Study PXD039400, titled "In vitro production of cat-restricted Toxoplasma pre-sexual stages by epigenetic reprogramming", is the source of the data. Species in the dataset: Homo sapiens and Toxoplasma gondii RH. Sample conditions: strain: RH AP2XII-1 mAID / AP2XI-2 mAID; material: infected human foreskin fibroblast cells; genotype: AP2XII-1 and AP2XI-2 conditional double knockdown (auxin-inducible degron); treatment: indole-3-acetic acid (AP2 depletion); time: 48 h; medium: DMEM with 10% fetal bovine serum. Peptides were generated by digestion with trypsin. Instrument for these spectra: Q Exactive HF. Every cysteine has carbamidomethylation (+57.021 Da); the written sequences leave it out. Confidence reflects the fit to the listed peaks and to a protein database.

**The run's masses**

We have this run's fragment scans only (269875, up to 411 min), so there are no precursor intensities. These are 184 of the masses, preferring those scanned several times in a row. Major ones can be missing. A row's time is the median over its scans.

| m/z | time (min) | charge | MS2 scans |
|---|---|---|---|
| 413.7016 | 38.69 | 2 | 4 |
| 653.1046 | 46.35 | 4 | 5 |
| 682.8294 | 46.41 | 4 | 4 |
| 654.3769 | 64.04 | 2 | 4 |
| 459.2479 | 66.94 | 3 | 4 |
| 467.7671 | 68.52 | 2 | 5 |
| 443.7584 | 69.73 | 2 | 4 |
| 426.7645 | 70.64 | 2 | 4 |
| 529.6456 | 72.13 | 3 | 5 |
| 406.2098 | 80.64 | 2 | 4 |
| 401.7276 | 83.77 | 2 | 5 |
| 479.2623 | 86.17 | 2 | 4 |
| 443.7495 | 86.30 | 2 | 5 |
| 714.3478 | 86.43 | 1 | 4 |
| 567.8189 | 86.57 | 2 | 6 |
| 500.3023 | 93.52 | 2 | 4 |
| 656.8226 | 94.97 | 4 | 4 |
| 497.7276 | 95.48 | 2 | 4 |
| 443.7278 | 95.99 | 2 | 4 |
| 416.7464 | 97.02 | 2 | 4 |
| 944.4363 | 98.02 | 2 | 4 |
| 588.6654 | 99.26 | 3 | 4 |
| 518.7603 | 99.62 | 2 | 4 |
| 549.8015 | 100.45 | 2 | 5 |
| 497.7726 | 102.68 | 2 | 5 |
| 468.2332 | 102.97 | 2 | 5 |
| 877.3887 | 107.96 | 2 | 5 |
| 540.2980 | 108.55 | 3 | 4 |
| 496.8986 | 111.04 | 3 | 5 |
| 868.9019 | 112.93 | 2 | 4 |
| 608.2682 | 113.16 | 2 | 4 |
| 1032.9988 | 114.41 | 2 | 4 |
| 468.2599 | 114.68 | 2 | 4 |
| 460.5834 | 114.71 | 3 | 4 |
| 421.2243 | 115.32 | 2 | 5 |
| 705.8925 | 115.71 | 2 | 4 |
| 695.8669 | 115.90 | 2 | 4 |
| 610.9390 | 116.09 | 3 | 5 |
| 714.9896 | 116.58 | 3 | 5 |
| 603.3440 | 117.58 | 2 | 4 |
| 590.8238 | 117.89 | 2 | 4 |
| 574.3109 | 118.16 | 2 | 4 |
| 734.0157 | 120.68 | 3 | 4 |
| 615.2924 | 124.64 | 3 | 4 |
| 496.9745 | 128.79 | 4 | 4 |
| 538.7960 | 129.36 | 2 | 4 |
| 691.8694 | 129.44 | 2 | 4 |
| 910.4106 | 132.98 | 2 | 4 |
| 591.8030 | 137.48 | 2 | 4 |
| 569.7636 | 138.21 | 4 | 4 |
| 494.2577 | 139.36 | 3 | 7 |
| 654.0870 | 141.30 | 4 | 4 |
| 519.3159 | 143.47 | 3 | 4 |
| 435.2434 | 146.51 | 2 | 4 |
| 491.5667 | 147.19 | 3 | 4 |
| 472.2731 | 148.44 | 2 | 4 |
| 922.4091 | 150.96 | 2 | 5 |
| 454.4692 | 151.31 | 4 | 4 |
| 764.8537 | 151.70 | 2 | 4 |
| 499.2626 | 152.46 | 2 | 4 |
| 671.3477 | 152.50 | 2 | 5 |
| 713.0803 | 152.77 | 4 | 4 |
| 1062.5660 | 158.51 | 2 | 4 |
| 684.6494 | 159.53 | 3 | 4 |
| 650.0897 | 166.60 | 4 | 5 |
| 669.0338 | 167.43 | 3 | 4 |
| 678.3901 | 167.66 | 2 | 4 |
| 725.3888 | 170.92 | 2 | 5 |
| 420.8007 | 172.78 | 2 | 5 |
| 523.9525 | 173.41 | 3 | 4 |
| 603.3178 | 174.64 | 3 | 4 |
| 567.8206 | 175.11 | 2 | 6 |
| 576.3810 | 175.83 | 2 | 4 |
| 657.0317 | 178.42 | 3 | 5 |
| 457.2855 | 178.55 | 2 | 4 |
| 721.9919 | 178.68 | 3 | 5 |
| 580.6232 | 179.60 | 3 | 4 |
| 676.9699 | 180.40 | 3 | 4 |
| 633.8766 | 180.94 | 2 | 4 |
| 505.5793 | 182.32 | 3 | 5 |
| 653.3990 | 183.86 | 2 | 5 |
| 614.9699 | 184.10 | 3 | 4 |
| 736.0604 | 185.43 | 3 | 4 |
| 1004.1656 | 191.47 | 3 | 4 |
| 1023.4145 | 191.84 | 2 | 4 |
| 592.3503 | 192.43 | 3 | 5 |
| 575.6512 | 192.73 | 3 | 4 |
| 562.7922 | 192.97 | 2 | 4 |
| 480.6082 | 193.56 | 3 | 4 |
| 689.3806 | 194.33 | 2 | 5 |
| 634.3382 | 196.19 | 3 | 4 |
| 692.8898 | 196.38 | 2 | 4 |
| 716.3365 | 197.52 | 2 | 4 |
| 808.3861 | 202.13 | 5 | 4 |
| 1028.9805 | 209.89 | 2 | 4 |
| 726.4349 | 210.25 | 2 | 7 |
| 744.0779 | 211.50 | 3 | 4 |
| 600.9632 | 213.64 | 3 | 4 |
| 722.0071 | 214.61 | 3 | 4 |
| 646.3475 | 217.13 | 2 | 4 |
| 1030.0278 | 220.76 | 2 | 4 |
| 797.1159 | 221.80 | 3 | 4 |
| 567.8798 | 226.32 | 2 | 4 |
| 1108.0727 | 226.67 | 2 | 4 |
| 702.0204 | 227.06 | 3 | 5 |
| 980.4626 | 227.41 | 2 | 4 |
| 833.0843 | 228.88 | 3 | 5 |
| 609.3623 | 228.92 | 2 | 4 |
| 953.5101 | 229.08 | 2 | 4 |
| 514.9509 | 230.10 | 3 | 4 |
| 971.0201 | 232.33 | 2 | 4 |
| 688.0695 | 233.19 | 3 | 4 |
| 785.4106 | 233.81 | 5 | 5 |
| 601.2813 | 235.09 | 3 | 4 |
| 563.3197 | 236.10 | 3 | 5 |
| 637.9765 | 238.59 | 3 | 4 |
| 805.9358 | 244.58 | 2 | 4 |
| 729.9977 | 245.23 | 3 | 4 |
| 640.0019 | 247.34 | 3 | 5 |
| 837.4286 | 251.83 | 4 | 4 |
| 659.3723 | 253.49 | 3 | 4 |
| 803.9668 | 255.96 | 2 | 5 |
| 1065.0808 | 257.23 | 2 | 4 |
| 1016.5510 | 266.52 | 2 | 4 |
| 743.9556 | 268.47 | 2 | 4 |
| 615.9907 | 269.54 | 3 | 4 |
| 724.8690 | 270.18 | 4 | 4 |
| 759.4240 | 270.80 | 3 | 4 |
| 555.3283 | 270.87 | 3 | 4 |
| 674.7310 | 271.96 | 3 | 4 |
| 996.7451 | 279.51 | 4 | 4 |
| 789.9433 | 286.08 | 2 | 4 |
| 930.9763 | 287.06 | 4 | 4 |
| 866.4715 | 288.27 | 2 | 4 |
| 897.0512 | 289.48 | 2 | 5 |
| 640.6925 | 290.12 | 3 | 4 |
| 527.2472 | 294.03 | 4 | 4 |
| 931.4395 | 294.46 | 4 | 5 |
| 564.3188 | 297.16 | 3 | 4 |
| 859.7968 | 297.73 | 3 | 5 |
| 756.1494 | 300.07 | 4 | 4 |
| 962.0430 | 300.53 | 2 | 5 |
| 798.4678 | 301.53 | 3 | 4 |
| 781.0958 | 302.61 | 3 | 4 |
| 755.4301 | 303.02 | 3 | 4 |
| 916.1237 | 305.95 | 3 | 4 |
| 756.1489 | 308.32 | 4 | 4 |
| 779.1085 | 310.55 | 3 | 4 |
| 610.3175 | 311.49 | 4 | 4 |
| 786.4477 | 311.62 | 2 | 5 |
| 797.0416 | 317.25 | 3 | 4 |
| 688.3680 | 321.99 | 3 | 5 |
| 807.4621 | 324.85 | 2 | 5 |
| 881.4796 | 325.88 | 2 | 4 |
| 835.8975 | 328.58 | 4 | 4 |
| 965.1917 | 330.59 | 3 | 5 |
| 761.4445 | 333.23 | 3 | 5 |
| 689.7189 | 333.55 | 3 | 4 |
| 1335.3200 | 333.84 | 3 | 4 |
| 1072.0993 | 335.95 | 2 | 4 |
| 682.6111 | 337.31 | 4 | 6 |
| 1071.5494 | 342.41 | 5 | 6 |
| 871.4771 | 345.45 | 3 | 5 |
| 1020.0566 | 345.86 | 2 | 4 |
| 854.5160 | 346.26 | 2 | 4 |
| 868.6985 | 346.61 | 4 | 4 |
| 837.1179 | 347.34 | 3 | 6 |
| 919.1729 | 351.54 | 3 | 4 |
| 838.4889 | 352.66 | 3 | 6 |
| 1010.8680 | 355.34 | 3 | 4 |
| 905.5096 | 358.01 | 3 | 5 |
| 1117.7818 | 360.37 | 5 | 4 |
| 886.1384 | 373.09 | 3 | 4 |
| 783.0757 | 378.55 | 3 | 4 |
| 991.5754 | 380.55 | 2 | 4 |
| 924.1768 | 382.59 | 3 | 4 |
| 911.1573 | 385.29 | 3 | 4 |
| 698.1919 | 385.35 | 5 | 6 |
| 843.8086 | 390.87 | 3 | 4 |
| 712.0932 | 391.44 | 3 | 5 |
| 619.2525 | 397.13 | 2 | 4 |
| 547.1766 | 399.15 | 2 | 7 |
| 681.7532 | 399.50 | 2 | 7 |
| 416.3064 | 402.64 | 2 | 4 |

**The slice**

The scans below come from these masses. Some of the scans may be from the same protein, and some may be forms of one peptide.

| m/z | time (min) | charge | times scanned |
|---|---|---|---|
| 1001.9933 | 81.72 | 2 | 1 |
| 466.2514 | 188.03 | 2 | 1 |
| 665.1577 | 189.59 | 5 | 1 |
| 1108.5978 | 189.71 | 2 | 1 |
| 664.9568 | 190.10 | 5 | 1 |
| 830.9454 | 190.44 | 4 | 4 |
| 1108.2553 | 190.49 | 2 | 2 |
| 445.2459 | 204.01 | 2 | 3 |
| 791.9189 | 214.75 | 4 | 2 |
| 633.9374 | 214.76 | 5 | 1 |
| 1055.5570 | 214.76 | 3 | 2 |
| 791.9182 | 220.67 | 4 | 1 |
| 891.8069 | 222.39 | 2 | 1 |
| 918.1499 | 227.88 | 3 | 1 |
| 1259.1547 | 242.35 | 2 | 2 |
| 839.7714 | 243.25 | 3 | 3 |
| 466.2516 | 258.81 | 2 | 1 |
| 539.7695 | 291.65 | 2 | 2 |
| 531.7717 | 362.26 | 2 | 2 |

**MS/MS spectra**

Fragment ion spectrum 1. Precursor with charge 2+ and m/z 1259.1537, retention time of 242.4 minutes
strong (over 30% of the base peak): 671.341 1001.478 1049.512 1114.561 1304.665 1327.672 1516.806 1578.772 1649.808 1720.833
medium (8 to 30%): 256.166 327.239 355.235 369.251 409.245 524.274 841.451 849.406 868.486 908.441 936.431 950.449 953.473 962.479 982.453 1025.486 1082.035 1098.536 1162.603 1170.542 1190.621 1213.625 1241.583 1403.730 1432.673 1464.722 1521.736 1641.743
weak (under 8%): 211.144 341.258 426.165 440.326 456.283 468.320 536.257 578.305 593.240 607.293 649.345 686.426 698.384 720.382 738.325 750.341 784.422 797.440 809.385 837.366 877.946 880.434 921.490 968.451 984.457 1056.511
First choice: VGVVLSGGQAAGGHNVICGIFDYVK (0.99)
Protein: Pyrophosphate--fructose 6-phosphate 1-phosphotransferase (BN1205_067980, B9Q857, Toxoplasma gondii)
Matched peaks: {"b3": 256.166, "a4": 327.239, "b4": 355.235, "internal GVVL": 369.251, "y3": 409.245, "internal FDY": 426.165, "a5": 440.326, "b5": 468.320, "y4": 524.274, "y5": 671.341, "y6": 784.422, "b9": 797.440, "y7": 841.451, "b10": 868.486, "y18(2+)": 953.473, "y8-NH3": 984.457, "y8": 1001.478, "y20(2+)": 1025.486, "y21(2+)": 1082.035, "y9": 1114.561, "b14": 1190.621, "y10": 1213.625, "b15": 1304.665, "y11": 1327.672, "b16": 1403.730, "y12": 1464.722, "b17": 1516.806, "y13": 1521.736, "y14": 1578.772, "y15": 1649.808, "y16": 1720.833}

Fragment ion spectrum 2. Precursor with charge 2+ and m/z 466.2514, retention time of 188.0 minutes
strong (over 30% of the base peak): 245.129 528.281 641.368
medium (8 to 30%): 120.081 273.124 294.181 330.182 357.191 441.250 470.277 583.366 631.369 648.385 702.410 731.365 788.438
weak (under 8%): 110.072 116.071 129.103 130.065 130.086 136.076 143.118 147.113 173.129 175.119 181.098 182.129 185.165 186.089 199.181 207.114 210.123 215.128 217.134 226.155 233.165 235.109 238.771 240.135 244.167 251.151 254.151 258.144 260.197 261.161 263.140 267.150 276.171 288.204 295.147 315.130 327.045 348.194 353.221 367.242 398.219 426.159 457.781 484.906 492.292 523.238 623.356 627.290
First choice: [Acetyl]-TFLSFFK (0.99)
Protein: Pyrophosphate--fructose 6-phosphate 1-phosphotransferase (BN1205_067980, B9Q857, Toxoplasma gondii)
Matched peaks: {"a1": 116.071, "imm. F": 120.081, "y1-H2O": 129.103, "y1-NH3": 130.086, "y1": 147.113, "internal SF-CO": 207.114, "internal FL-CO": 233.165, "internal SF": 235.109, "internal FL": 261.161, "a2": 263.140, "internal FF-CO": 267.150, "b2-H2O": 273.124, "y2-H2O": 276.171, "y2": 294.181, "internal FF": 295.147, "internal FLS-H2O": 330.182, "internal FLS": 348.194, "y3": 441.250, "y4": 528.281, "y5-H2O": 623.356, "y5": 641.368, "y6": 788.438}

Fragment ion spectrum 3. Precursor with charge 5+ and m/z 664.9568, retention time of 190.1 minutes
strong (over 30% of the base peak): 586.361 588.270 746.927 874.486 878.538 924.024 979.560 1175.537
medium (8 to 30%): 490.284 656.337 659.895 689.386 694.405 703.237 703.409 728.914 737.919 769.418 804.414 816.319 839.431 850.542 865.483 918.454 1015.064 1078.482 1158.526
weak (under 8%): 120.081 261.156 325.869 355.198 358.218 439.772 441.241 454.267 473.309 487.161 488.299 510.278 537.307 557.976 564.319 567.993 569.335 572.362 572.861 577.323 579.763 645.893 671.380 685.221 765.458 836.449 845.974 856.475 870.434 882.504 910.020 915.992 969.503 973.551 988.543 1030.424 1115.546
First choice: RHFKPVLPPVFSSPTGVVTVPCNDTDLVNK (0.99)
Protein: Pyrophosphate--fructose 6-phosphate 1-phosphotransferase (BN1205_067980, B9Q857, Toxoplasma gondii)
Matched peaks: {"imm. F": 120.081, "y2": 261.156, "b8(3+)": 325.869, "internal PTGV": 355.198, "b9(3+)": 358.218, "b7(2+)": 439.772, "b3": 441.241, "internal PTGVV": 454.267, "y4": 473.309, "internal PCND": 487.161, "b8(2+)": 488.299, "b15(3+)": 564.319, "b4": 569.335, "y10-NH3(2+)": 579.763, "b10(2+)": 586.361, "y10(2+)": 588.270, "b11(2+)": 659.895, "y6-H2O": 671.380, "y6": 689.386, "b12-H2O(2+)": 694.405, "internal PCNDTD": 703.237, "b12(2+)": 703.409, "b13-H2O(2+)": 737.919, "b13(2+)": 746.927, "b6": 765.458, "y7": 804.414, "b15(2+)": 845.974, "a7": 850.542, "b16-H2O(2+)": 865.483, "b16(2+)": 874.486, "b7": 878.538, "y8": 918.454, "b17(2+)": 924.024, "b18(2+)": 973.551, "b19-H2O(2+)": 1015.064, "y9": 1078.482, "y10-NH3": 1158.526, "y10": 1175.537}
Probable second peptide in the scan: ISFPLLADVSHK (2+, m/z 663.88): y6 656.337, y7 769.418, y8 882.504, y9 979.560

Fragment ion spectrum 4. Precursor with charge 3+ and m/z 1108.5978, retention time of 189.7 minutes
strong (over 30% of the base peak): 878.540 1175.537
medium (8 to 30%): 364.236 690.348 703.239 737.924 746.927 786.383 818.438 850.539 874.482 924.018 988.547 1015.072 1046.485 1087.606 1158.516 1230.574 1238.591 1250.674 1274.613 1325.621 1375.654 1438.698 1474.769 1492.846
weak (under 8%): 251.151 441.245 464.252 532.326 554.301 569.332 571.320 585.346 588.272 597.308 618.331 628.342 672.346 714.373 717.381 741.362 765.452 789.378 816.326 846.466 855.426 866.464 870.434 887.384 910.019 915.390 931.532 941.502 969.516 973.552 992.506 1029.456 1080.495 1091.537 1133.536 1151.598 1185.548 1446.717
First choice: RHFKPVLPPVFSSPTGVVTVPCNDTDLVNK as its M+3 isotope (0.90)
Protein: Pyrophosphate--fructose 6-phosphate 1-phosphotransferase (BN1205_067980, B9Q857, Toxoplasma gondii)
Matched peaks: {"b4": 569.332, "y10(2+)": 588.272, "internal PCNDTD": 703.239, "b13-H2O(2+)": 737.924, "b13(2+)": 746.927, "b6": 765.452, "a7": 850.539, "b16(2+)": 874.482, "b7": 878.540, "b17(2+)": 924.018, "b18(2+)": 973.552, "b19-H2O(2+)": 1015.072, "y10-NH3": 1158.516, "y10": 1175.537, "b23-NH3(2+)": 1250.674, "y11": 1274.613, "y12": 1375.654, "b13": 1492.846}

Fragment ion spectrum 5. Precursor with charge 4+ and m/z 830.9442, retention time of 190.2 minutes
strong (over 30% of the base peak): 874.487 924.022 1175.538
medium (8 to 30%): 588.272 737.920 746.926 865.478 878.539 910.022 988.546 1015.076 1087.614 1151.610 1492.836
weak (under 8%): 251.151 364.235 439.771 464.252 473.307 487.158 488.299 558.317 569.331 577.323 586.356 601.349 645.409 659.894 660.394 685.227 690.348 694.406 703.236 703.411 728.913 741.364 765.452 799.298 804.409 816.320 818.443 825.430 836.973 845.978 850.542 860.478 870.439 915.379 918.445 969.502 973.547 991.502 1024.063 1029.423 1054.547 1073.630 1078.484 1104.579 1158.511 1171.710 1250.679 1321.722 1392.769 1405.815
Same neutral mass as scan 3, in a different charge state and at about the same time. The peaks in common include that scan's b17(2+), b18(2+), y4, y7, y8, y9, y10 and y10(2+).
First choice: RHFKPVLPPVFSSPTGVVTVPCNDTDLVNK (0.99)
Protein: Pyrophosphate--fructose 6-phosphate 1-phosphotransferase (BN1205_067980, B9Q857, Toxoplasma gondii)
Matched peaks: {"b7(2+)": 439.771, "y4": 473.307, "internal PCND": 487.158, "b8(2+)": 488.299, "b4": 569.331, "b10(2+)": 586.356, "y10(2+)": 588.272, "b11(2+)": 659.894, "b11(2+)+i": 660.394, "b12-H2O(2+)": 694.406, "internal PCNDTD": 703.236, "b12(2+)": 703.411, "b13-H2O(2+)": 737.920, "b13(2+)": 746.926, "b6": 765.452, "y7": 804.409, "b15-H2O(2+)": 836.973, "b15(2+)": 845.978, "a7": 850.542, "b16-H2O(2+)": 865.478, "b16(2+)": 874.487, "b7": 878.539, "y8": 918.445, "b17(2+)": 924.022, "b18(2+)": 973.547, "b19-H2O(2+)": 1015.076, "y9": 1078.484, "y10-NH3": 1158.511, "b10": 1171.710, "y10": 1175.538, "b12": 1405.815, "b13": 1492.836}
Probable second peptide in the scan: LHLPALGCELTTM[Oxidation]SQEQAAYVGIKPEGPYK (4+, m/z 830.17): b2 251.151, b3 364.235, y4 464.252, b6 645.409, y6 690.348, y7 818.443, y9 988.546, b9 991.502, y10 1087.614, y11 1250.679, y12 1321.722

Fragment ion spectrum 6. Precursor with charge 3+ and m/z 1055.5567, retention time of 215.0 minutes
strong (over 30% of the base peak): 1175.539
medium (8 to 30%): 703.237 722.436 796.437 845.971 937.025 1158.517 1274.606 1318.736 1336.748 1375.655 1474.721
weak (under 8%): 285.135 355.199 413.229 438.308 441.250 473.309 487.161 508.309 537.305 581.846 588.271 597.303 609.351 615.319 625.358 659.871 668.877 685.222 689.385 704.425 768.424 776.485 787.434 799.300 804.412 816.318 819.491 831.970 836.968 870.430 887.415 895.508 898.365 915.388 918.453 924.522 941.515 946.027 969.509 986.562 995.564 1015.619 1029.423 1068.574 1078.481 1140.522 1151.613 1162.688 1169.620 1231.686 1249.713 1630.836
Compared with scan 3, the neutral mass is about 156.10 Da lighter. Shared peaks include that scan's y4, y6, y7, y8, y9, y10 and y10(2+). Moved by the same mass, divided by the ion's charge: that scan's b3 to 285.135 (b2 here), b4 to 413.229 (b3 here), b6 to 609.351 (b5 here), b7 to 722.436 (b6 here), b10(2+) to 508.309 (b9(2+) here).
First choice: HFKPVLPPVFSSPTGVVTVPCNDTDLVNK (0.99)
Protein: Pyrophosphate--fructose 6-phosphate 1-phosphotransferase (BN1205_067980, B9Q857, Toxoplasma gondii)
Matched peaks: {"b2": 285.135, "internal PTGV": 355.199, "b3": 413.229, "internal KPVL": 438.308, "internal PPVF": 441.250, "y4": 473.309, "internal PCND": 487.161, "b9(2+)": 508.309, "b10(2+)": 581.846, "y10(2+)": 588.271, "b5": 609.351, "internal PPVFSS": 615.319, "b11(2+)": 625.358, "b12-H2O(2+)": 659.871, "b12(2+)": 668.877, "y6": 689.385, "internal PCNDTD": 703.237, "b6-H2O": 704.425, "b6": 722.436, "b15-H2O(2+)": 787.434, "b15(2+)": 796.437, "y7": 804.412, "b7": 819.491, "b16-H2O(2+)": 836.968, "b16(2+)": 845.971, "b17(2+)": 895.508, "y8": 918.453, "b18-H2O(2+)": 937.025, "b18(2+)": 946.027, "b19-H2O(2+)": 986.562, "b19(2+)": 995.564, "b9": 1015.619, "y9": 1078.481, "y10-NH3": 1158.517, "b10": 1162.688, "y10": 1175.539, "b11": 1249.713, "y11": 1274.606, "b12-H2O": 1318.736, "b12": 1336.748, "y12": 1375.655, "y13": 1474.721}

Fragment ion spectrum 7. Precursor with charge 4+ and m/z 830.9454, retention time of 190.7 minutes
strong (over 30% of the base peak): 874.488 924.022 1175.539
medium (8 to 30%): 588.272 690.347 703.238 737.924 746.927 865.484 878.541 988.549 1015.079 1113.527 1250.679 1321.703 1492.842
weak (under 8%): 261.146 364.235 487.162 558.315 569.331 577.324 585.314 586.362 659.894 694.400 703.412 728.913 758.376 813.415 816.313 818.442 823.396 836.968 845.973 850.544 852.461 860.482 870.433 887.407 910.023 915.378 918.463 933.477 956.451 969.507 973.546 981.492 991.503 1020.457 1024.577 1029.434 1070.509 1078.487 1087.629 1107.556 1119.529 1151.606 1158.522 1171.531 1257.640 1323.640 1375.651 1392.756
The same precursor as scan 5. The peaks in common include that scan's b15(2+), b16(2+), b17(2+), b18(2+), y8, y9, y10 and y10(2+).
First choice: RHFKPVLPPVFSSPTGVVTVPCNDTDLVNK (0.90)
Protein: Pyrophosphate--fructose 6-phosphate 1-phosphotransferase (BN1205_067980, B9Q857, Toxoplasma gondii)
Matched peaks: {"internal PCND": 487.162, "b4": 569.331, "b10(2+)": 586.362, "y10(2+)": 588.272, "b11(2+)": 659.894, "b12-H2O(2+)": 694.400, "internal PCNDTD": 703.238, "b12(2+)": 703.412, "b13-H2O(2+)": 737.924, "b13(2+)": 746.927, "b15-H2O(2+)": 836.968, "b15(2+)": 845.973, "a7": 850.544, "b16-H2O(2+)": 865.484, "b16(2+)": 874.488, "b7": 878.541, "y8": 918.463, "b17(2+)": 924.022, "b18(2+)": 973.546, "b19-H2O(2+)": 1015.079, "y9": 1078.487, "y10-NH3": 1158.522, "y10": 1175.539, "b23-NH3(2+)": 1250.679, "y12": 1375.651, "b13": 1492.842}

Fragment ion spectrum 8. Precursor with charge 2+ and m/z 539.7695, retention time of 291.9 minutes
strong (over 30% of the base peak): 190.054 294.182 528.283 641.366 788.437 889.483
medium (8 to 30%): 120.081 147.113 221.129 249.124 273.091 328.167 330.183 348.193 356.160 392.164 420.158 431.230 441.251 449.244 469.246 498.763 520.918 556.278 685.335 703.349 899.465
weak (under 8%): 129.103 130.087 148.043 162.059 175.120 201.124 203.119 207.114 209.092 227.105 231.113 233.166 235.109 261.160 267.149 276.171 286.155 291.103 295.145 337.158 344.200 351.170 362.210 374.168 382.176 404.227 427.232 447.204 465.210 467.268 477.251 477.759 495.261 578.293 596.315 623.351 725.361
Against scan 2, this peptide measures about 147.04 Da heavier. The peaks in common include that scan's y1, y2, y3, y4, y5 and y6.
First choice: [Acetyl]-M[Oxidation]TFLSFFK (0.99)
Protein: Pyrophosphate--fructose 6-phosphate 1-phosphotransferase (BN1205_067980, B9Q857, Toxoplasma gondii)
Matched peaks: {"imm. F": 120.081, "y1-H2O": 129.103, "y1-NH3": 130.087, "y1": 147.113, "a1": 162.059, "b1": 190.054, "internal LS": 201.124, "internal SF-CO": 207.114, "internal TF-CO": 221.129, "b2-CH4SO": 227.105, "internal TF-H2O": 231.113, "internal FL-CO": 233.166, "internal SF": 235.109, "internal TF": 249.124, "internal FL": 261.160, "internal FF-CO": 267.149, "b2-H2O": 273.091, "y2-H2O": 276.171, "b2": 291.103, "y2": 294.182, "internal FF": 295.145, "internal FLS-H2O": 330.183, "internal TFL-H2O": 344.200, "internal FLS": 348.193, "internal TFL": 362.210, "internal SFF": 382.176, "b3-H2O": 420.158, "y3": 441.251, "internal FLSF": 495.261, "y4": 528.283, "y5-H2O": 623.351, "y5": 641.366, "y6": 788.437, "y7": 889.483}

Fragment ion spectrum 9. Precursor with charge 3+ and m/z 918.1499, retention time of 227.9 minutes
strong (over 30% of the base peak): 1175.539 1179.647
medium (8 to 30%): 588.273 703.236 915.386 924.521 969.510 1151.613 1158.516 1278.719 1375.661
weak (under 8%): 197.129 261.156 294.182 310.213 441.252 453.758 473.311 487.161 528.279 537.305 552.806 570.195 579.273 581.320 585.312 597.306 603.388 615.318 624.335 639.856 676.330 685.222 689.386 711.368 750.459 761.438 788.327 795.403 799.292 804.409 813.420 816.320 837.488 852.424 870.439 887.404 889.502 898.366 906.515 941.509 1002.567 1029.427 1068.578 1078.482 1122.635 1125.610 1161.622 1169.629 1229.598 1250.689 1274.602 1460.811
Against scan 6, this peptide measures about 412.22 Da lighter. Recurring here: that scan's y4, y6, y7, y9, y10, y10(2+), y11 and y12. Moved by the same mass: scan 6's b5 to 197.129 (b2 here), b6 to 310.213 (b3 here), b9 to 603.388 (b6 here), b10 to 750.459 (b7 here), b11 to 837.488 (b8 here).
First choice: PVLPPVFSSPTGVVTVPCNDTDLVNK (0.99)
Protein: Pyrophosphate--fructose 6-phosphate 1-phosphotransferase (BN1205_067980, B9Q857, Toxoplasma gondii)
Matched peaks: {"b2": 197.129, "y2": 261.156, "internal PPV": 294.182, "b3": 310.213, "internal PPVF": 441.252, "y4": 473.311, "internal PCND": 487.161, "internal PPVFS": 528.279, "y10-H2O(2+)": 579.273, "y10(2+)": 588.273, "b6": 603.388, "internal PPVFSS": 615.318, "y6": 689.386, "internal PCNDTD": 703.236, "b7": 750.459, "y7": 804.409, "b8": 837.488, "b9-H2O": 906.515, "b9": 924.521, "y9": 1078.482, "b11": 1122.635, "y10-NH3": 1158.516, "b12-H2O": 1161.622, "y10": 1175.539, "b12": 1179.647, "y11": 1274.602, "b13": 1278.719, "y12": 1375.661, "b15-H2O": 1460.811}

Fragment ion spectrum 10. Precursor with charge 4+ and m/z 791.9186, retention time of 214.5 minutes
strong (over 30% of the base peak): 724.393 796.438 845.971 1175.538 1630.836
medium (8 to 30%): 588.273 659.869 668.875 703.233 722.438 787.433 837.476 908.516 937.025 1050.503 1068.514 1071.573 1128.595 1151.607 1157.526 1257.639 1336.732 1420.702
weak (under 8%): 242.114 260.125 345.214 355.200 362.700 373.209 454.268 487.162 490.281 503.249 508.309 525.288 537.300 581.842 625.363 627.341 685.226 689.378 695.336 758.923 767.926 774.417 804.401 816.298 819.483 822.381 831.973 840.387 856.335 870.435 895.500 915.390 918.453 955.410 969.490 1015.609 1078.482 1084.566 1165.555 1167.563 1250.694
Same neutral mass as scan 6, in a different charge state. The peaks in common include that scan's b16(2+), b17(2+), y6, y7, y8, y9, y10 and y10(2+).
First choice: HFKPVLPPVFSSPTGVVTVPCNDTDLVNK (0.99)
Protein: Pyrophosphate--fructose 6-phosphate 1-phosphotransferase (BN1205_067980, B9Q857, Toxoplasma gondii)
Matched peaks: {"internal PTGV": 355.200, "internal PTGVV": 454.268, "internal PCND": 487.162, "b9(2+)": 508.309, "b10(2+)": 581.842, "y10(2+)": 588.273, "b11(2+)": 625.363, "b12-H2O(2+)": 659.869, "b12(2+)": 668.875, "y6": 689.378, "internal PCNDTD": 703.233, "b6": 722.438, "b14-H2O(2+)": 758.923, "b14(2+)": 767.926, "b15-H2O(2+)": 787.433, "b15(2+)": 796.438, "y7": 804.401, "b7": 819.483, "b16(2+)": 845.971, "b17(2+)": 895.500, "y8": 918.453, "b18-H2O(2+)": 937.025, "b9": 1015.609, "y9": 1078.482, "y10-H2O": 1157.526, "y10": 1175.538, "b12": 1336.732}

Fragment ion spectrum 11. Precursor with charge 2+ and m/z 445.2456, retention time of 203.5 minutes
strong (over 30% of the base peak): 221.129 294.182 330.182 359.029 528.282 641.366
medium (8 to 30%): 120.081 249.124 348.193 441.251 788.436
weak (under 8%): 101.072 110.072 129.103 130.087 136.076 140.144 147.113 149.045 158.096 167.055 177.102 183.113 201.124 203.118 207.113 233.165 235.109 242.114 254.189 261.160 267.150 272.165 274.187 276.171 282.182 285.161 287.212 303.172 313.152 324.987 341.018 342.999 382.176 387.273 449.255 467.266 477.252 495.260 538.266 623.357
Relative to scan 2, the neutral mass is about 42.01 Da lighter. Recurring here: that scan's y1, y2, y3, y4, y5 and y6.
First choice: TFLSFFK (0.99)
Protein: Pyrophosphate--fructose 6-phosphate 1-phosphotransferase (BN1205_067980, B9Q857, Toxoplasma gondii)
Matched peaks: {"imm. F": 120.081, "y1-H2O": 129.103, "y1-NH3": 130.087, "y1": 147.113, "internal LS-H2O": 183.113, "internal LS": 201.124, "internal SF-CO": 207.113, "a2": 221.129, "internal FL-CO": 233.165, "internal SF": 235.109, "b2": 249.124, "internal FL": 261.160, "y2-H2O": 276.171, "y2": 294.182, "internal FLS-H2O": 330.182, "internal FLS": 348.193, "internal SFF": 382.176, "y3": 441.251, "internal FLSF": 495.260, "y4": 528.282, "y5-H2O": 623.357, "y5": 641.366, "y6": 788.436}

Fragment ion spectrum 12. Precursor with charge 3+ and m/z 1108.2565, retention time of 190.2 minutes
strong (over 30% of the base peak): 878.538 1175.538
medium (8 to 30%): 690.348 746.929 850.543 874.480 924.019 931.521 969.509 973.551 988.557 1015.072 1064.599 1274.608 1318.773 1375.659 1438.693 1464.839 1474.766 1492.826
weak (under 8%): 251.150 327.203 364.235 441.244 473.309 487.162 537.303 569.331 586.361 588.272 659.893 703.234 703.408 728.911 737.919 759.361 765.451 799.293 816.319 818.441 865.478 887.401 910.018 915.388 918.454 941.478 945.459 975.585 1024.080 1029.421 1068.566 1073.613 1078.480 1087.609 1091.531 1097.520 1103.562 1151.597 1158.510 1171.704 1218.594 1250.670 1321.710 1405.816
First choice: RHFKPVLPPVFSSPTGVVTVPCNDTDLVNK as its M+2 isotope (0.99)
Protein: Pyrophosphate--fructose 6-phosphate 1-phosphotransferase (BN1205_067980, B9Q857, Toxoplasma gondii)
Matched peaks: {"internal LVN": 327.203, "y4": 473.309, "internal PCND": 487.162, "b4": 569.331, "b10(2+)": 586.361, "y10(2+)": 588.272, "b11(2+)": 659.893, "internal PCNDTD": 703.234, "b12(2+)": 703.408, "b13-H2O(2+)": 737.919, "b13(2+)": 746.929, "b6": 765.451, "a7": 850.543, "b16-H2O(2+)": 865.478, "b16(2+)": 874.480, "b7": 878.538, "y8": 918.454, "b17(2+)": 924.019, "b18(2+)": 973.551, "b8": 975.585, "b19-H2O(2+)": 1015.072, "b19(2+)": 1024.080, "b20-H2O(2+)": 1064.599, "b20(2+)": 1073.613, "y9": 1078.480, "y10-NH3": 1158.510, "b10": 1171.704, "y10": 1175.538, "b23-NH3(2+)": 1250.670, "y11": 1274.608, "b11": 1318.773, "y12": 1375.659, "b12": 1405.816, "a13": 1464.839, "b13": 1492.826}

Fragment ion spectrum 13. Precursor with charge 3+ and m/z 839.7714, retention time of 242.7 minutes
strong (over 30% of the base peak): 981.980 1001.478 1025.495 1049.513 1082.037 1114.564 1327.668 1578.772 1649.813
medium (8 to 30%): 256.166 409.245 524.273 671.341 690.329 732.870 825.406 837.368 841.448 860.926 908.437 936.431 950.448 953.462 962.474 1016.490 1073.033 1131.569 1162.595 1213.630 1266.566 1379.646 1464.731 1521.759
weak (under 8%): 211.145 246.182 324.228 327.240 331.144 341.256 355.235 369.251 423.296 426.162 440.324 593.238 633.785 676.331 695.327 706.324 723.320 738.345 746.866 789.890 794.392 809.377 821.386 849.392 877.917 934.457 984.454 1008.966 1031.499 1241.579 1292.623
The same neutral mass as scan 1, at another charge and at about the same time. The peaks in common include scan 1's y11, y12, y13, y14, y15, y18(2+), y20(2+) and y21(2+).
First choice: VGVVLSGGQAAGGHNVICGIFDYVK (0.99)
Protein: Pyrophosphate--fructose 6-phosphate 1-phosphotransferase (BN1205_067980, B9Q857, Toxoplasma gondii)
Matched peaks: {"y2": 246.182, "b3": 256.166, "a4": 327.240, "internal ICG": 331.144, "b4": 355.235, "internal GVVL": 369.251, "y3": 409.245, "y4": 524.273, "y5": 671.341, "y12(2+)": 732.870, "y14(2+)": 789.890, "y15(2+)": 825.406, "y7": 841.448, "y16(2+)": 860.926, "y18(2+)": 953.462, "y19(2+)": 981.980, "y8-NH3": 984.454, "y8": 1001.478, "y20-H2O(2+)": 1016.490, "y20(2+)": 1025.495, "y21-H2O(2+)": 1073.033, "y21(2+)": 1082.037, "y9": 1114.564, "y22(2+)": 1131.569, "y10": 1213.630, "y11": 1327.668, "y12": 1464.731, "y13": 1521.759, "y14": 1578.772, "y15": 1649.813}

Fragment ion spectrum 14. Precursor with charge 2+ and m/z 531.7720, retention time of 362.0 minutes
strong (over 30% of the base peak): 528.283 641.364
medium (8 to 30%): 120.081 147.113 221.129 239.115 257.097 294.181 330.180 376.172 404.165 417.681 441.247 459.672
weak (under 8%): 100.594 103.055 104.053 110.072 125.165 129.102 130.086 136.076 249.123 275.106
Compared with scan 8, the neutral mass is about 15.99 Da lighter. Recurring here: that scan's y1, y2, y3, y4 and y5. Shifted by that mass: that scan's b2 to 275.106.
First choice: [Acetyl]-MTFLSFFK (0.99)
Protein: Pyrophosphate--fructose 6-phosphate 1-phosphotransferase (BN1205_067980, B9Q857, Toxoplasma gondii)
Matched peaks: {"imm. M": 104.053, "imm. F": 120.081, "y1-H2O": 129.102, "y1-NH3": 130.086, "y1": 147.113, "internal TF-CO": 221.129, "internal TF": 249.123, "b2-H2O": 257.097, "b2": 275.106, "y2": 294.181, "b3-H2O": 404.165, "y3": 441.247, "y4": 528.283, "y5": 641.364}

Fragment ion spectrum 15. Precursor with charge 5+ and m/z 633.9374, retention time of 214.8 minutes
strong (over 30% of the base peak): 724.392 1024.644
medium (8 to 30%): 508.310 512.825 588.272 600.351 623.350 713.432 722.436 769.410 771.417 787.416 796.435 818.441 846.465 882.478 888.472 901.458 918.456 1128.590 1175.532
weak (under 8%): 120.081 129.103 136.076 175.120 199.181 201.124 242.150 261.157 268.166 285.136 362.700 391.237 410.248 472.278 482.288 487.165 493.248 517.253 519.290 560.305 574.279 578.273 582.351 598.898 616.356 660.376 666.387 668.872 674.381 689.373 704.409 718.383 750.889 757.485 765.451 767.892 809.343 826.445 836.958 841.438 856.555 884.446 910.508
First choice: HFKPVLPPVFSSPTGVVTVPCNDTDLVNK as its M+1 isotope (0.90)
Protein: Pyrophosphate--fructose 6-phosphate 1-phosphotransferase (BN1205_067980, B9Q857, Toxoplasma gondii)
Matched peaks: {"imm. F": 120.081, "y1-H2O": 129.103, "y2": 261.157, "b2": 285.136, "b7(2+)": 410.248, "internal PCND": 487.165, "b4-NH3": 493.248, "b9(2+)": 508.310, "y10(2+)": 588.272, "b11-H2O(2+)": 616.356, "b12(2+)": 668.872, "y6": 689.373, "b6": 722.436, "b15-H2O(2+)": 787.416, "b15(2+)": 796.435, "b16-H2O(2+)": 836.958, "y8": 918.456, "y10": 1175.532}

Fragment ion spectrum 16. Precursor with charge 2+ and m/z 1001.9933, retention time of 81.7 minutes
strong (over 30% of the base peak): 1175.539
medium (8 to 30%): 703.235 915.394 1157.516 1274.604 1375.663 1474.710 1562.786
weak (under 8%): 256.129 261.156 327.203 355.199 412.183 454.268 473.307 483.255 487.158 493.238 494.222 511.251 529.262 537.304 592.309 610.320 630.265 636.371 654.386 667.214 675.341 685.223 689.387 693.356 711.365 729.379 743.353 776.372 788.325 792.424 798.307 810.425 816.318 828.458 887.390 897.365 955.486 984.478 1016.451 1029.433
Compared with scan 9, this peptide measures about 749.46 Da lighter. Shared peaks include scan 9's y2, y4, y6, y10, y11 and y12. Shifted by that mass: scan 9's b13 to 529.262 (b6 here).
First choice: SSPTGVVTVPCNDTDLVNK (0.90)
Protein: Pyrophosphate--fructose 6-phosphate 1-phosphotransferase (BN1205_067980, B9Q857, Toxoplasma gondii)
Matched peaks: {"internal PTG": 256.129, "y2": 261.156, "internal LVN": 327.203, "internal PTGV": 355.199, "b5-H2O": 412.183, "internal PTGVV": 454.268, "y4": 473.307, "internal PCND": 487.158, "b6-H2O": 511.251, "b6": 529.262, "b7-H2O": 610.320, "y6": 689.387, "internal PCNDTD": 703.235, "b8-H2O": 711.365, "b8": 729.379, "b9-H2O": 810.425, "b9": 828.458, "y10-H2O": 1157.516, "y10": 1175.539, "y11": 1274.604, "y12": 1375.663, "y13": 1474.710}

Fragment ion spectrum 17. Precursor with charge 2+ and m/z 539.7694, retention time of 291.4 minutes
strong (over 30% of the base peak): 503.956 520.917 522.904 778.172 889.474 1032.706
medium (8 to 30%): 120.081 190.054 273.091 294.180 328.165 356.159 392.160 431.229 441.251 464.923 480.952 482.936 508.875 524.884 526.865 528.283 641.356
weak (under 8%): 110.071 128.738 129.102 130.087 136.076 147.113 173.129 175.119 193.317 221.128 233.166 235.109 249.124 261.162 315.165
Same precursor as scan 8. Shared peaks include scan 8's b1, y1, y2, y3, y4, y5 and y7.
First choice: [Acetyl]-M[Oxidation]TFLSFFK (0.99)
Protein: Pyrophosphate--fructose 6-phosphate 1-phosphotransferase (BN1205_067980, B9Q857, Toxoplasma gondii)
Matched peaks: {"imm. F": 120.081, "y1-H2O": 129.102, "y1-NH3": 130.087, "y1": 147.113, "b1": 190.054, "b2-H2O": 273.091, "y2": 294.180, "y3": 441.251, "y4": 528.283, "y5": 641.356, "y7": 889.474}

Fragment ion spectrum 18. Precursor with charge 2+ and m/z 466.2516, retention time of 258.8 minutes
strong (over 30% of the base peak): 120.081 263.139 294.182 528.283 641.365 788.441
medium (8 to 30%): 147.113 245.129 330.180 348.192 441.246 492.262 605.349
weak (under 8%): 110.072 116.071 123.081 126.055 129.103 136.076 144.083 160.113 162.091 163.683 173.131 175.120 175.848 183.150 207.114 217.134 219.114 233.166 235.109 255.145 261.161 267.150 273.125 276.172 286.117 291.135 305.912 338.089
Same precursor as scan 2, but 71 min later. The peaks in common include scan 2's y1, y2, y3, y4, y5 and y6.
First choice: [Acetyl]-TFLSFFK (0.99)
Protein: Pyrophosphate--fructose 6-phosphate 1-phosphotransferase (BN1205_067980, B9Q857, Toxoplasma gondii)
Matched peaks: {"a1": 116.071, "imm. F": 120.081, "y1-H2O": 129.103, "y1": 147.113, "internal SF-CO": 207.114, "internal FL-CO": 233.166, "internal SF": 235.109, "internal FL": 261.161, "a2": 263.139, "b2-H2O": 273.125, "y2-H2O": 276.172, "b2": 291.135, "y2": 294.182, "internal FLS-H2O": 330.180, "internal FLS": 348.192, "y3": 441.246, "y4": 528.283, "y5": 641.365, "y6": 788.441}

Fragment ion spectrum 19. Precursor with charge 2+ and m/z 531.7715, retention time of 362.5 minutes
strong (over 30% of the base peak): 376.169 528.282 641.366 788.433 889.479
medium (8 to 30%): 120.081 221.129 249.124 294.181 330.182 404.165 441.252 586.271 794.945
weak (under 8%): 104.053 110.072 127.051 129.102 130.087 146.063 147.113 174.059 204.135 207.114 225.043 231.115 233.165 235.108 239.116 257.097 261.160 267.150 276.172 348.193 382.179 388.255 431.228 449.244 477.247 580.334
The same precursor as scan 14. Recurring here: scan 14's y1, y2, y3, y4 and y5.
First choice: [Acetyl]-MTFLSFFK (0.99)
Protein: Pyrophosphate--fructose 6-phosphate 1-phosphotransferase (BN1205_067980, B9Q857, Toxoplasma gondii)
Matched peaks: {"imm. M": 104.053, "imm. F": 120.081, "y1-H2O": 129.102, "y1-NH3": 130.087, "a1": 146.063, "y1": 147.113, "b1": 174.059, "internal SF-CO": 207.114, "internal TF-CO": 221.129, "internal TF-H2O": 231.115, "internal FL-CO": 233.165, "internal SF": 235.108, "internal TF": 249.124, "b2-H2O": 257.097, "internal FL": 261.160, "y2-H2O": 276.172, "y2": 294.181, "internal FLS-H2O": 330.182, "internal FLS": 348.193, "internal SFF": 382.179, "b3-H2O": 404.165, "y3": 441.252, "y4": 528.282, "y5": 641.366, "y6": 788.433, "y7": 889.479}

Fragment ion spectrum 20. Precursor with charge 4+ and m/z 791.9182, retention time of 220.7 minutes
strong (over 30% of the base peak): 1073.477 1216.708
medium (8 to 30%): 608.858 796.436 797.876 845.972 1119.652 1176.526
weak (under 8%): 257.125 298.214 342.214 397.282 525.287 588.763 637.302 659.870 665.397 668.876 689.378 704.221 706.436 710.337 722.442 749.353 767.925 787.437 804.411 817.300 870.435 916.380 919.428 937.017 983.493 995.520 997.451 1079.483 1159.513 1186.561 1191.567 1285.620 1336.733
Same precursor as scan 10, but 6 min later. Recurring here: scan 10's b6, b12, b12(2+), b14(2+), b15(2+), b16(2+), y6 and y7.
First choice: HFKPVLPPVFSSPTGVVTVPCNDTDLVNK (0.90)
Protein: Pyrophosphate--fructose 6-phosphate 1-phosphotransferase (BN1205_067980, B9Q857, Toxoplasma gondii)
Matched peaks: {"y3-H2O": 342.214, "b12-H2O(2+)": 659.870, "b12(2+)": 668.876, "y6": 689.378, "b6": 722.442, "b14(2+)": 767.925, "b15-H2O(2+)": 787.437, "b15(2+)": 796.436, "y7": 804.411, "b16(2+)": 845.972, "b18-H2O(2+)": 937.017, "b12": 1336.733}

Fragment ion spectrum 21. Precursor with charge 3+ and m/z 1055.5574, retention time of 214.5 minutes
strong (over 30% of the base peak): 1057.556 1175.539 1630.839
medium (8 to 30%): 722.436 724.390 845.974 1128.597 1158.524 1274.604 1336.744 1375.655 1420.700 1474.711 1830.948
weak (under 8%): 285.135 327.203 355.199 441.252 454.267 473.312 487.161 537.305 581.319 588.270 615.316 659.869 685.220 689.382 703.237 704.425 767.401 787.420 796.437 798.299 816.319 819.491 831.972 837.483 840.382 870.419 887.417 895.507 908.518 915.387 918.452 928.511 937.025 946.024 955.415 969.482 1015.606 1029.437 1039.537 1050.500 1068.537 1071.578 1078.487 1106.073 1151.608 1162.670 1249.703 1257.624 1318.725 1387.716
Same precursor as scan 6. Recurring here: that scan's y6, y8, y9, y10, y10(2+), y11, y12 and y13.
First choice: HFKPVLPPVFSSPTGVVTVPCNDTDLVNK (0.99)
Protein: Pyrophosphate--fructose 6-phosphate 1-phosphotransferase (BN1205_067980, B9Q857, Toxoplasma gondii)
Matched peaks: {"b2": 285.135, "internal LVN": 327.203, "internal PTGV": 355.199, "internal PPVF": 441.252, "internal PTGVV": 454.267, "y4": 473.312, "internal PCND": 487.161, "y10(2+)": 588.270, "internal PPVFSS": 615.316, "b12-H2O(2+)": 659.869, "y6": 689.382, "internal PCNDTD": 703.237, "b6-H2O": 704.425, "b6": 722.436, "b15-H2O(2+)": 787.420, "b15(2+)": 796.437, "b7": 819.491, "b16(2+)": 845.974, "b17(2+)": 895.507, "y8": 918.452, "b18-H2O(2+)": 937.025, "b18(2+)": 946.024, "b9": 1015.606, "y9": 1078.487, "y10-NH3": 1158.524, "b10": 1162.670, "y10": 1175.539, "b11": 1249.703, "y11": 1274.604, "b12-H2O": 1318.725, "b12": 1336.744, "y12": 1375.655, "y13": 1474.711}

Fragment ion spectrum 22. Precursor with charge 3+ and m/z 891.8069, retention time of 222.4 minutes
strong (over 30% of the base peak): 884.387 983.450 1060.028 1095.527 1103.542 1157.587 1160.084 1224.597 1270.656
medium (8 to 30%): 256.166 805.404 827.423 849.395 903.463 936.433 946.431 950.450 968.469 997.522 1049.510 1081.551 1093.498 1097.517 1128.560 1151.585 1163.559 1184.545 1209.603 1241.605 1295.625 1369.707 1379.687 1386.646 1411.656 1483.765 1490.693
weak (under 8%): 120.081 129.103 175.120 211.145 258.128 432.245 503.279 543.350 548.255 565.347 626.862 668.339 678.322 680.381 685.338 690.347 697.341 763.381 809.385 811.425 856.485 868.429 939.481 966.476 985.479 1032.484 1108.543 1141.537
Compared with scan 1, the neutral mass is about 156.11 Da heavier. Recurring here: that scan's b3. Shifted by that mass: scan 1's y3 to 565.347 (y4 here), y4 to 680.381 (y5 here), y8 to 1157.587 (y9 here), y9 to 1270.656 (y10 here), y10 to 1369.707 (y11 here).
First choice: VGVVLSGGQAAGGHNVICGIFDYVKR (0.90)
Protein: Pyrophosphate--fructose 6-phosphate 1-phosphotransferase (BN1205_067980, B9Q857, Toxoplasma gondii)
Matched peaks: {"imm. F": 120.081, "a2": 129.103, "y1": 175.120, "b3": 256.166, "y4": 565.347, "y5": 680.381, "y16(2+)": 903.463, "b21(2+)": 997.522, "y20(2+)": 1060.028, "y21(2+)": 1103.542, "y22-NH3(2+)": 1151.585, "y9": 1157.587, "y22(2+)": 1160.084, "y23(2+)": 1209.603, "y10": 1270.656, "y11": 1369.707, "y12": 1483.765}

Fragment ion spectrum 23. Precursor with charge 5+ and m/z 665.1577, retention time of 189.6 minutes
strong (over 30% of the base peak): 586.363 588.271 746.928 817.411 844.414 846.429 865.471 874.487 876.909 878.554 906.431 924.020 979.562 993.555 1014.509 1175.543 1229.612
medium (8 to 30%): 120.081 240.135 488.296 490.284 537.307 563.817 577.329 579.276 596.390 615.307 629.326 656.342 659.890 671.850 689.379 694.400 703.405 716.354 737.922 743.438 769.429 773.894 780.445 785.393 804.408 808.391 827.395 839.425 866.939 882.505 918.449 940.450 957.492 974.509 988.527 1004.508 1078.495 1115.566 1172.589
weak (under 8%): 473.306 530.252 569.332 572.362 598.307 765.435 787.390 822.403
First choice: RHFKPVLPPVFSSPTGVVTVPCNDTDLVNK as its M+1 isotope (0.90)
Protein: Pyrophosphate--fructose 6-phosphate 1-phosphotransferase (BN1205_067980, B9Q857, Toxoplasma gondii)
Matched peaks: {"imm. F": 120.081, "y4": 473.306, "b8(2+)": 488.296, "b4": 569.332, "y10-H2O(2+)": 579.276, "b10(2+)": 586.363, "y10(2+)": 588.271, "b11(2+)": 659.890, "y6": 689.379, "b12-H2O(2+)": 694.400, "b12(2+)": 703.405, "b13-H2O(2+)": 737.922, "b13(2+)": 746.928, "y14(2+)": 787.390, "y7": 804.408, "b16-H2O(2+)": 865.471, "b16(2+)": 874.487, "y17-NH3(2+)": 906.431, "y8": 918.449, "b17(2+)": 924.020, "y9": 1078.495, "y10": 1175.543}

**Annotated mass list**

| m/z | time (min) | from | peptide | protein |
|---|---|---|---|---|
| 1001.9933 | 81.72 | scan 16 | SSPTGVVTVPCNDTDLVNK | Pyrophosphate--fructose 6-phosphate 1-phosphotransferase (B9Q857) |
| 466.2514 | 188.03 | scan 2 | [Acetyl]-TFLSFFK | Pyrophosphate--fructose 6-phosphate 1-phosphotransferase (B9Q857) |
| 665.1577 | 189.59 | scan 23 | RHFKPVLPPVFSSPTGVVTVPCNDTDLVNK as its M+1 isotope | Pyrophosphate--fructose 6-phosphate 1-phosphotransferase (B9Q857) |
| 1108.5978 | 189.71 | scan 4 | RHFKPVLPPVFSSPTGVVTVPCNDTDLVNK as its M+3 isotope | Pyrophosphate--fructose 6-phosphate 1-phosphotransferase (B9Q857) |
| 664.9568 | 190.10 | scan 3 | RHFKPVLPPVFSSPTGVVTVPCNDTDLVNK | Pyrophosphate--fructose 6-phosphate 1-phosphotransferase (B9Q857) |
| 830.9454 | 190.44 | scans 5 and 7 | RHFKPVLPPVFSSPTGVVTVPCNDTDLVNK | Pyrophosphate--fructose 6-phosphate 1-phosphotransferase (B9Q857) |
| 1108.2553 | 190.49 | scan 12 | RHFKPVLPPVFSSPTGVVTVPCNDTDLVNK as its M+2 isotope | Pyrophosphate--fructose 6-phosphate 1-phosphotransferase (B9Q857) |
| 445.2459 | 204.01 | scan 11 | TFLSFFK | Pyrophosphate--fructose 6-phosphate 1-phosphotransferase (B9Q857) |
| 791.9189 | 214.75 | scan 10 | HFKPVLPPVFSSPTGVVTVPCNDTDLVNK | Pyrophosphate--fructose 6-phosphate 1-phosphotransferase (B9Q857) |
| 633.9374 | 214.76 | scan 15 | HFKPVLPPVFSSPTGVVTVPCNDTDLVNK as its M+1 isotope | Pyrophosphate--fructose 6-phosphate 1-phosphotransferase (B9Q857) |
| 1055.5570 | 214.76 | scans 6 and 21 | HFKPVLPPVFSSPTGVVTVPCNDTDLVNK | Pyrophosphate--fructose 6-phosphate 1-phosphotransferase (B9Q857) |
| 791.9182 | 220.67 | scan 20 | HFKPVLPPVFSSPTGVVTVPCNDTDLVNK | Pyrophosphate--fructose 6-phosphate 1-phosphotransferase (B9Q857) |
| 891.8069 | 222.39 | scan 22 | VGVVLSGGQAAGGHNVICGIFDYVKR | Pyrophosphate--fructose 6-phosphate 1-phosphotransferase (B9Q857) |
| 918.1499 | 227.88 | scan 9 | PVLPPVFSSPTGVVTVPCNDTDLVNK | Pyrophosphate--fructose 6-phosphate 1-phosphotransferase (B9Q857) |
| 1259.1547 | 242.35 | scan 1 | VGVVLSGGQAAGGHNVICGIFDYVK | Pyrophosphate--fructose 6-phosphate 1-phosphotransferase (B9Q857) |
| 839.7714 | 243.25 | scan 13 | VGVVLSGGQAAGGHNVICGIFDYVK | Pyrophosphate--fructose 6-phosphate 1-phosphotransferase (B9Q857) |
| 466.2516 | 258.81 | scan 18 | [Acetyl]-TFLSFFK | Pyrophosphate--fructose 6-phosphate 1-phosphotransferase (B9Q857) |
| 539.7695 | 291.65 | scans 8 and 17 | [Acetyl]-M[Oxidation]TFLSFFK | Pyrophosphate--fructose 6-phosphate 1-phosphotransferase (B9Q857) |
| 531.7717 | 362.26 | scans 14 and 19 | [Acetyl]-MTFLSFFK | Pyrophosphate--fructose 6-phosphate 1-phosphotransferase (B9Q857) |

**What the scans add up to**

- Scans 1, 2, 3, 4, 5, 6, 7, 8, 9, 10, 11, 12, 13, 14, 15, 16, 17, 18, 19, 20, 21, 22 and 23: 8 peptides of Pyrophosphate--fructose 6-phosphate 1-phosphotransferase (BN1205_067980, B9Q857, Toxoplasma gondii). These scans cover residues 1-8, 54-83 and 133-158 of its 1225 residues.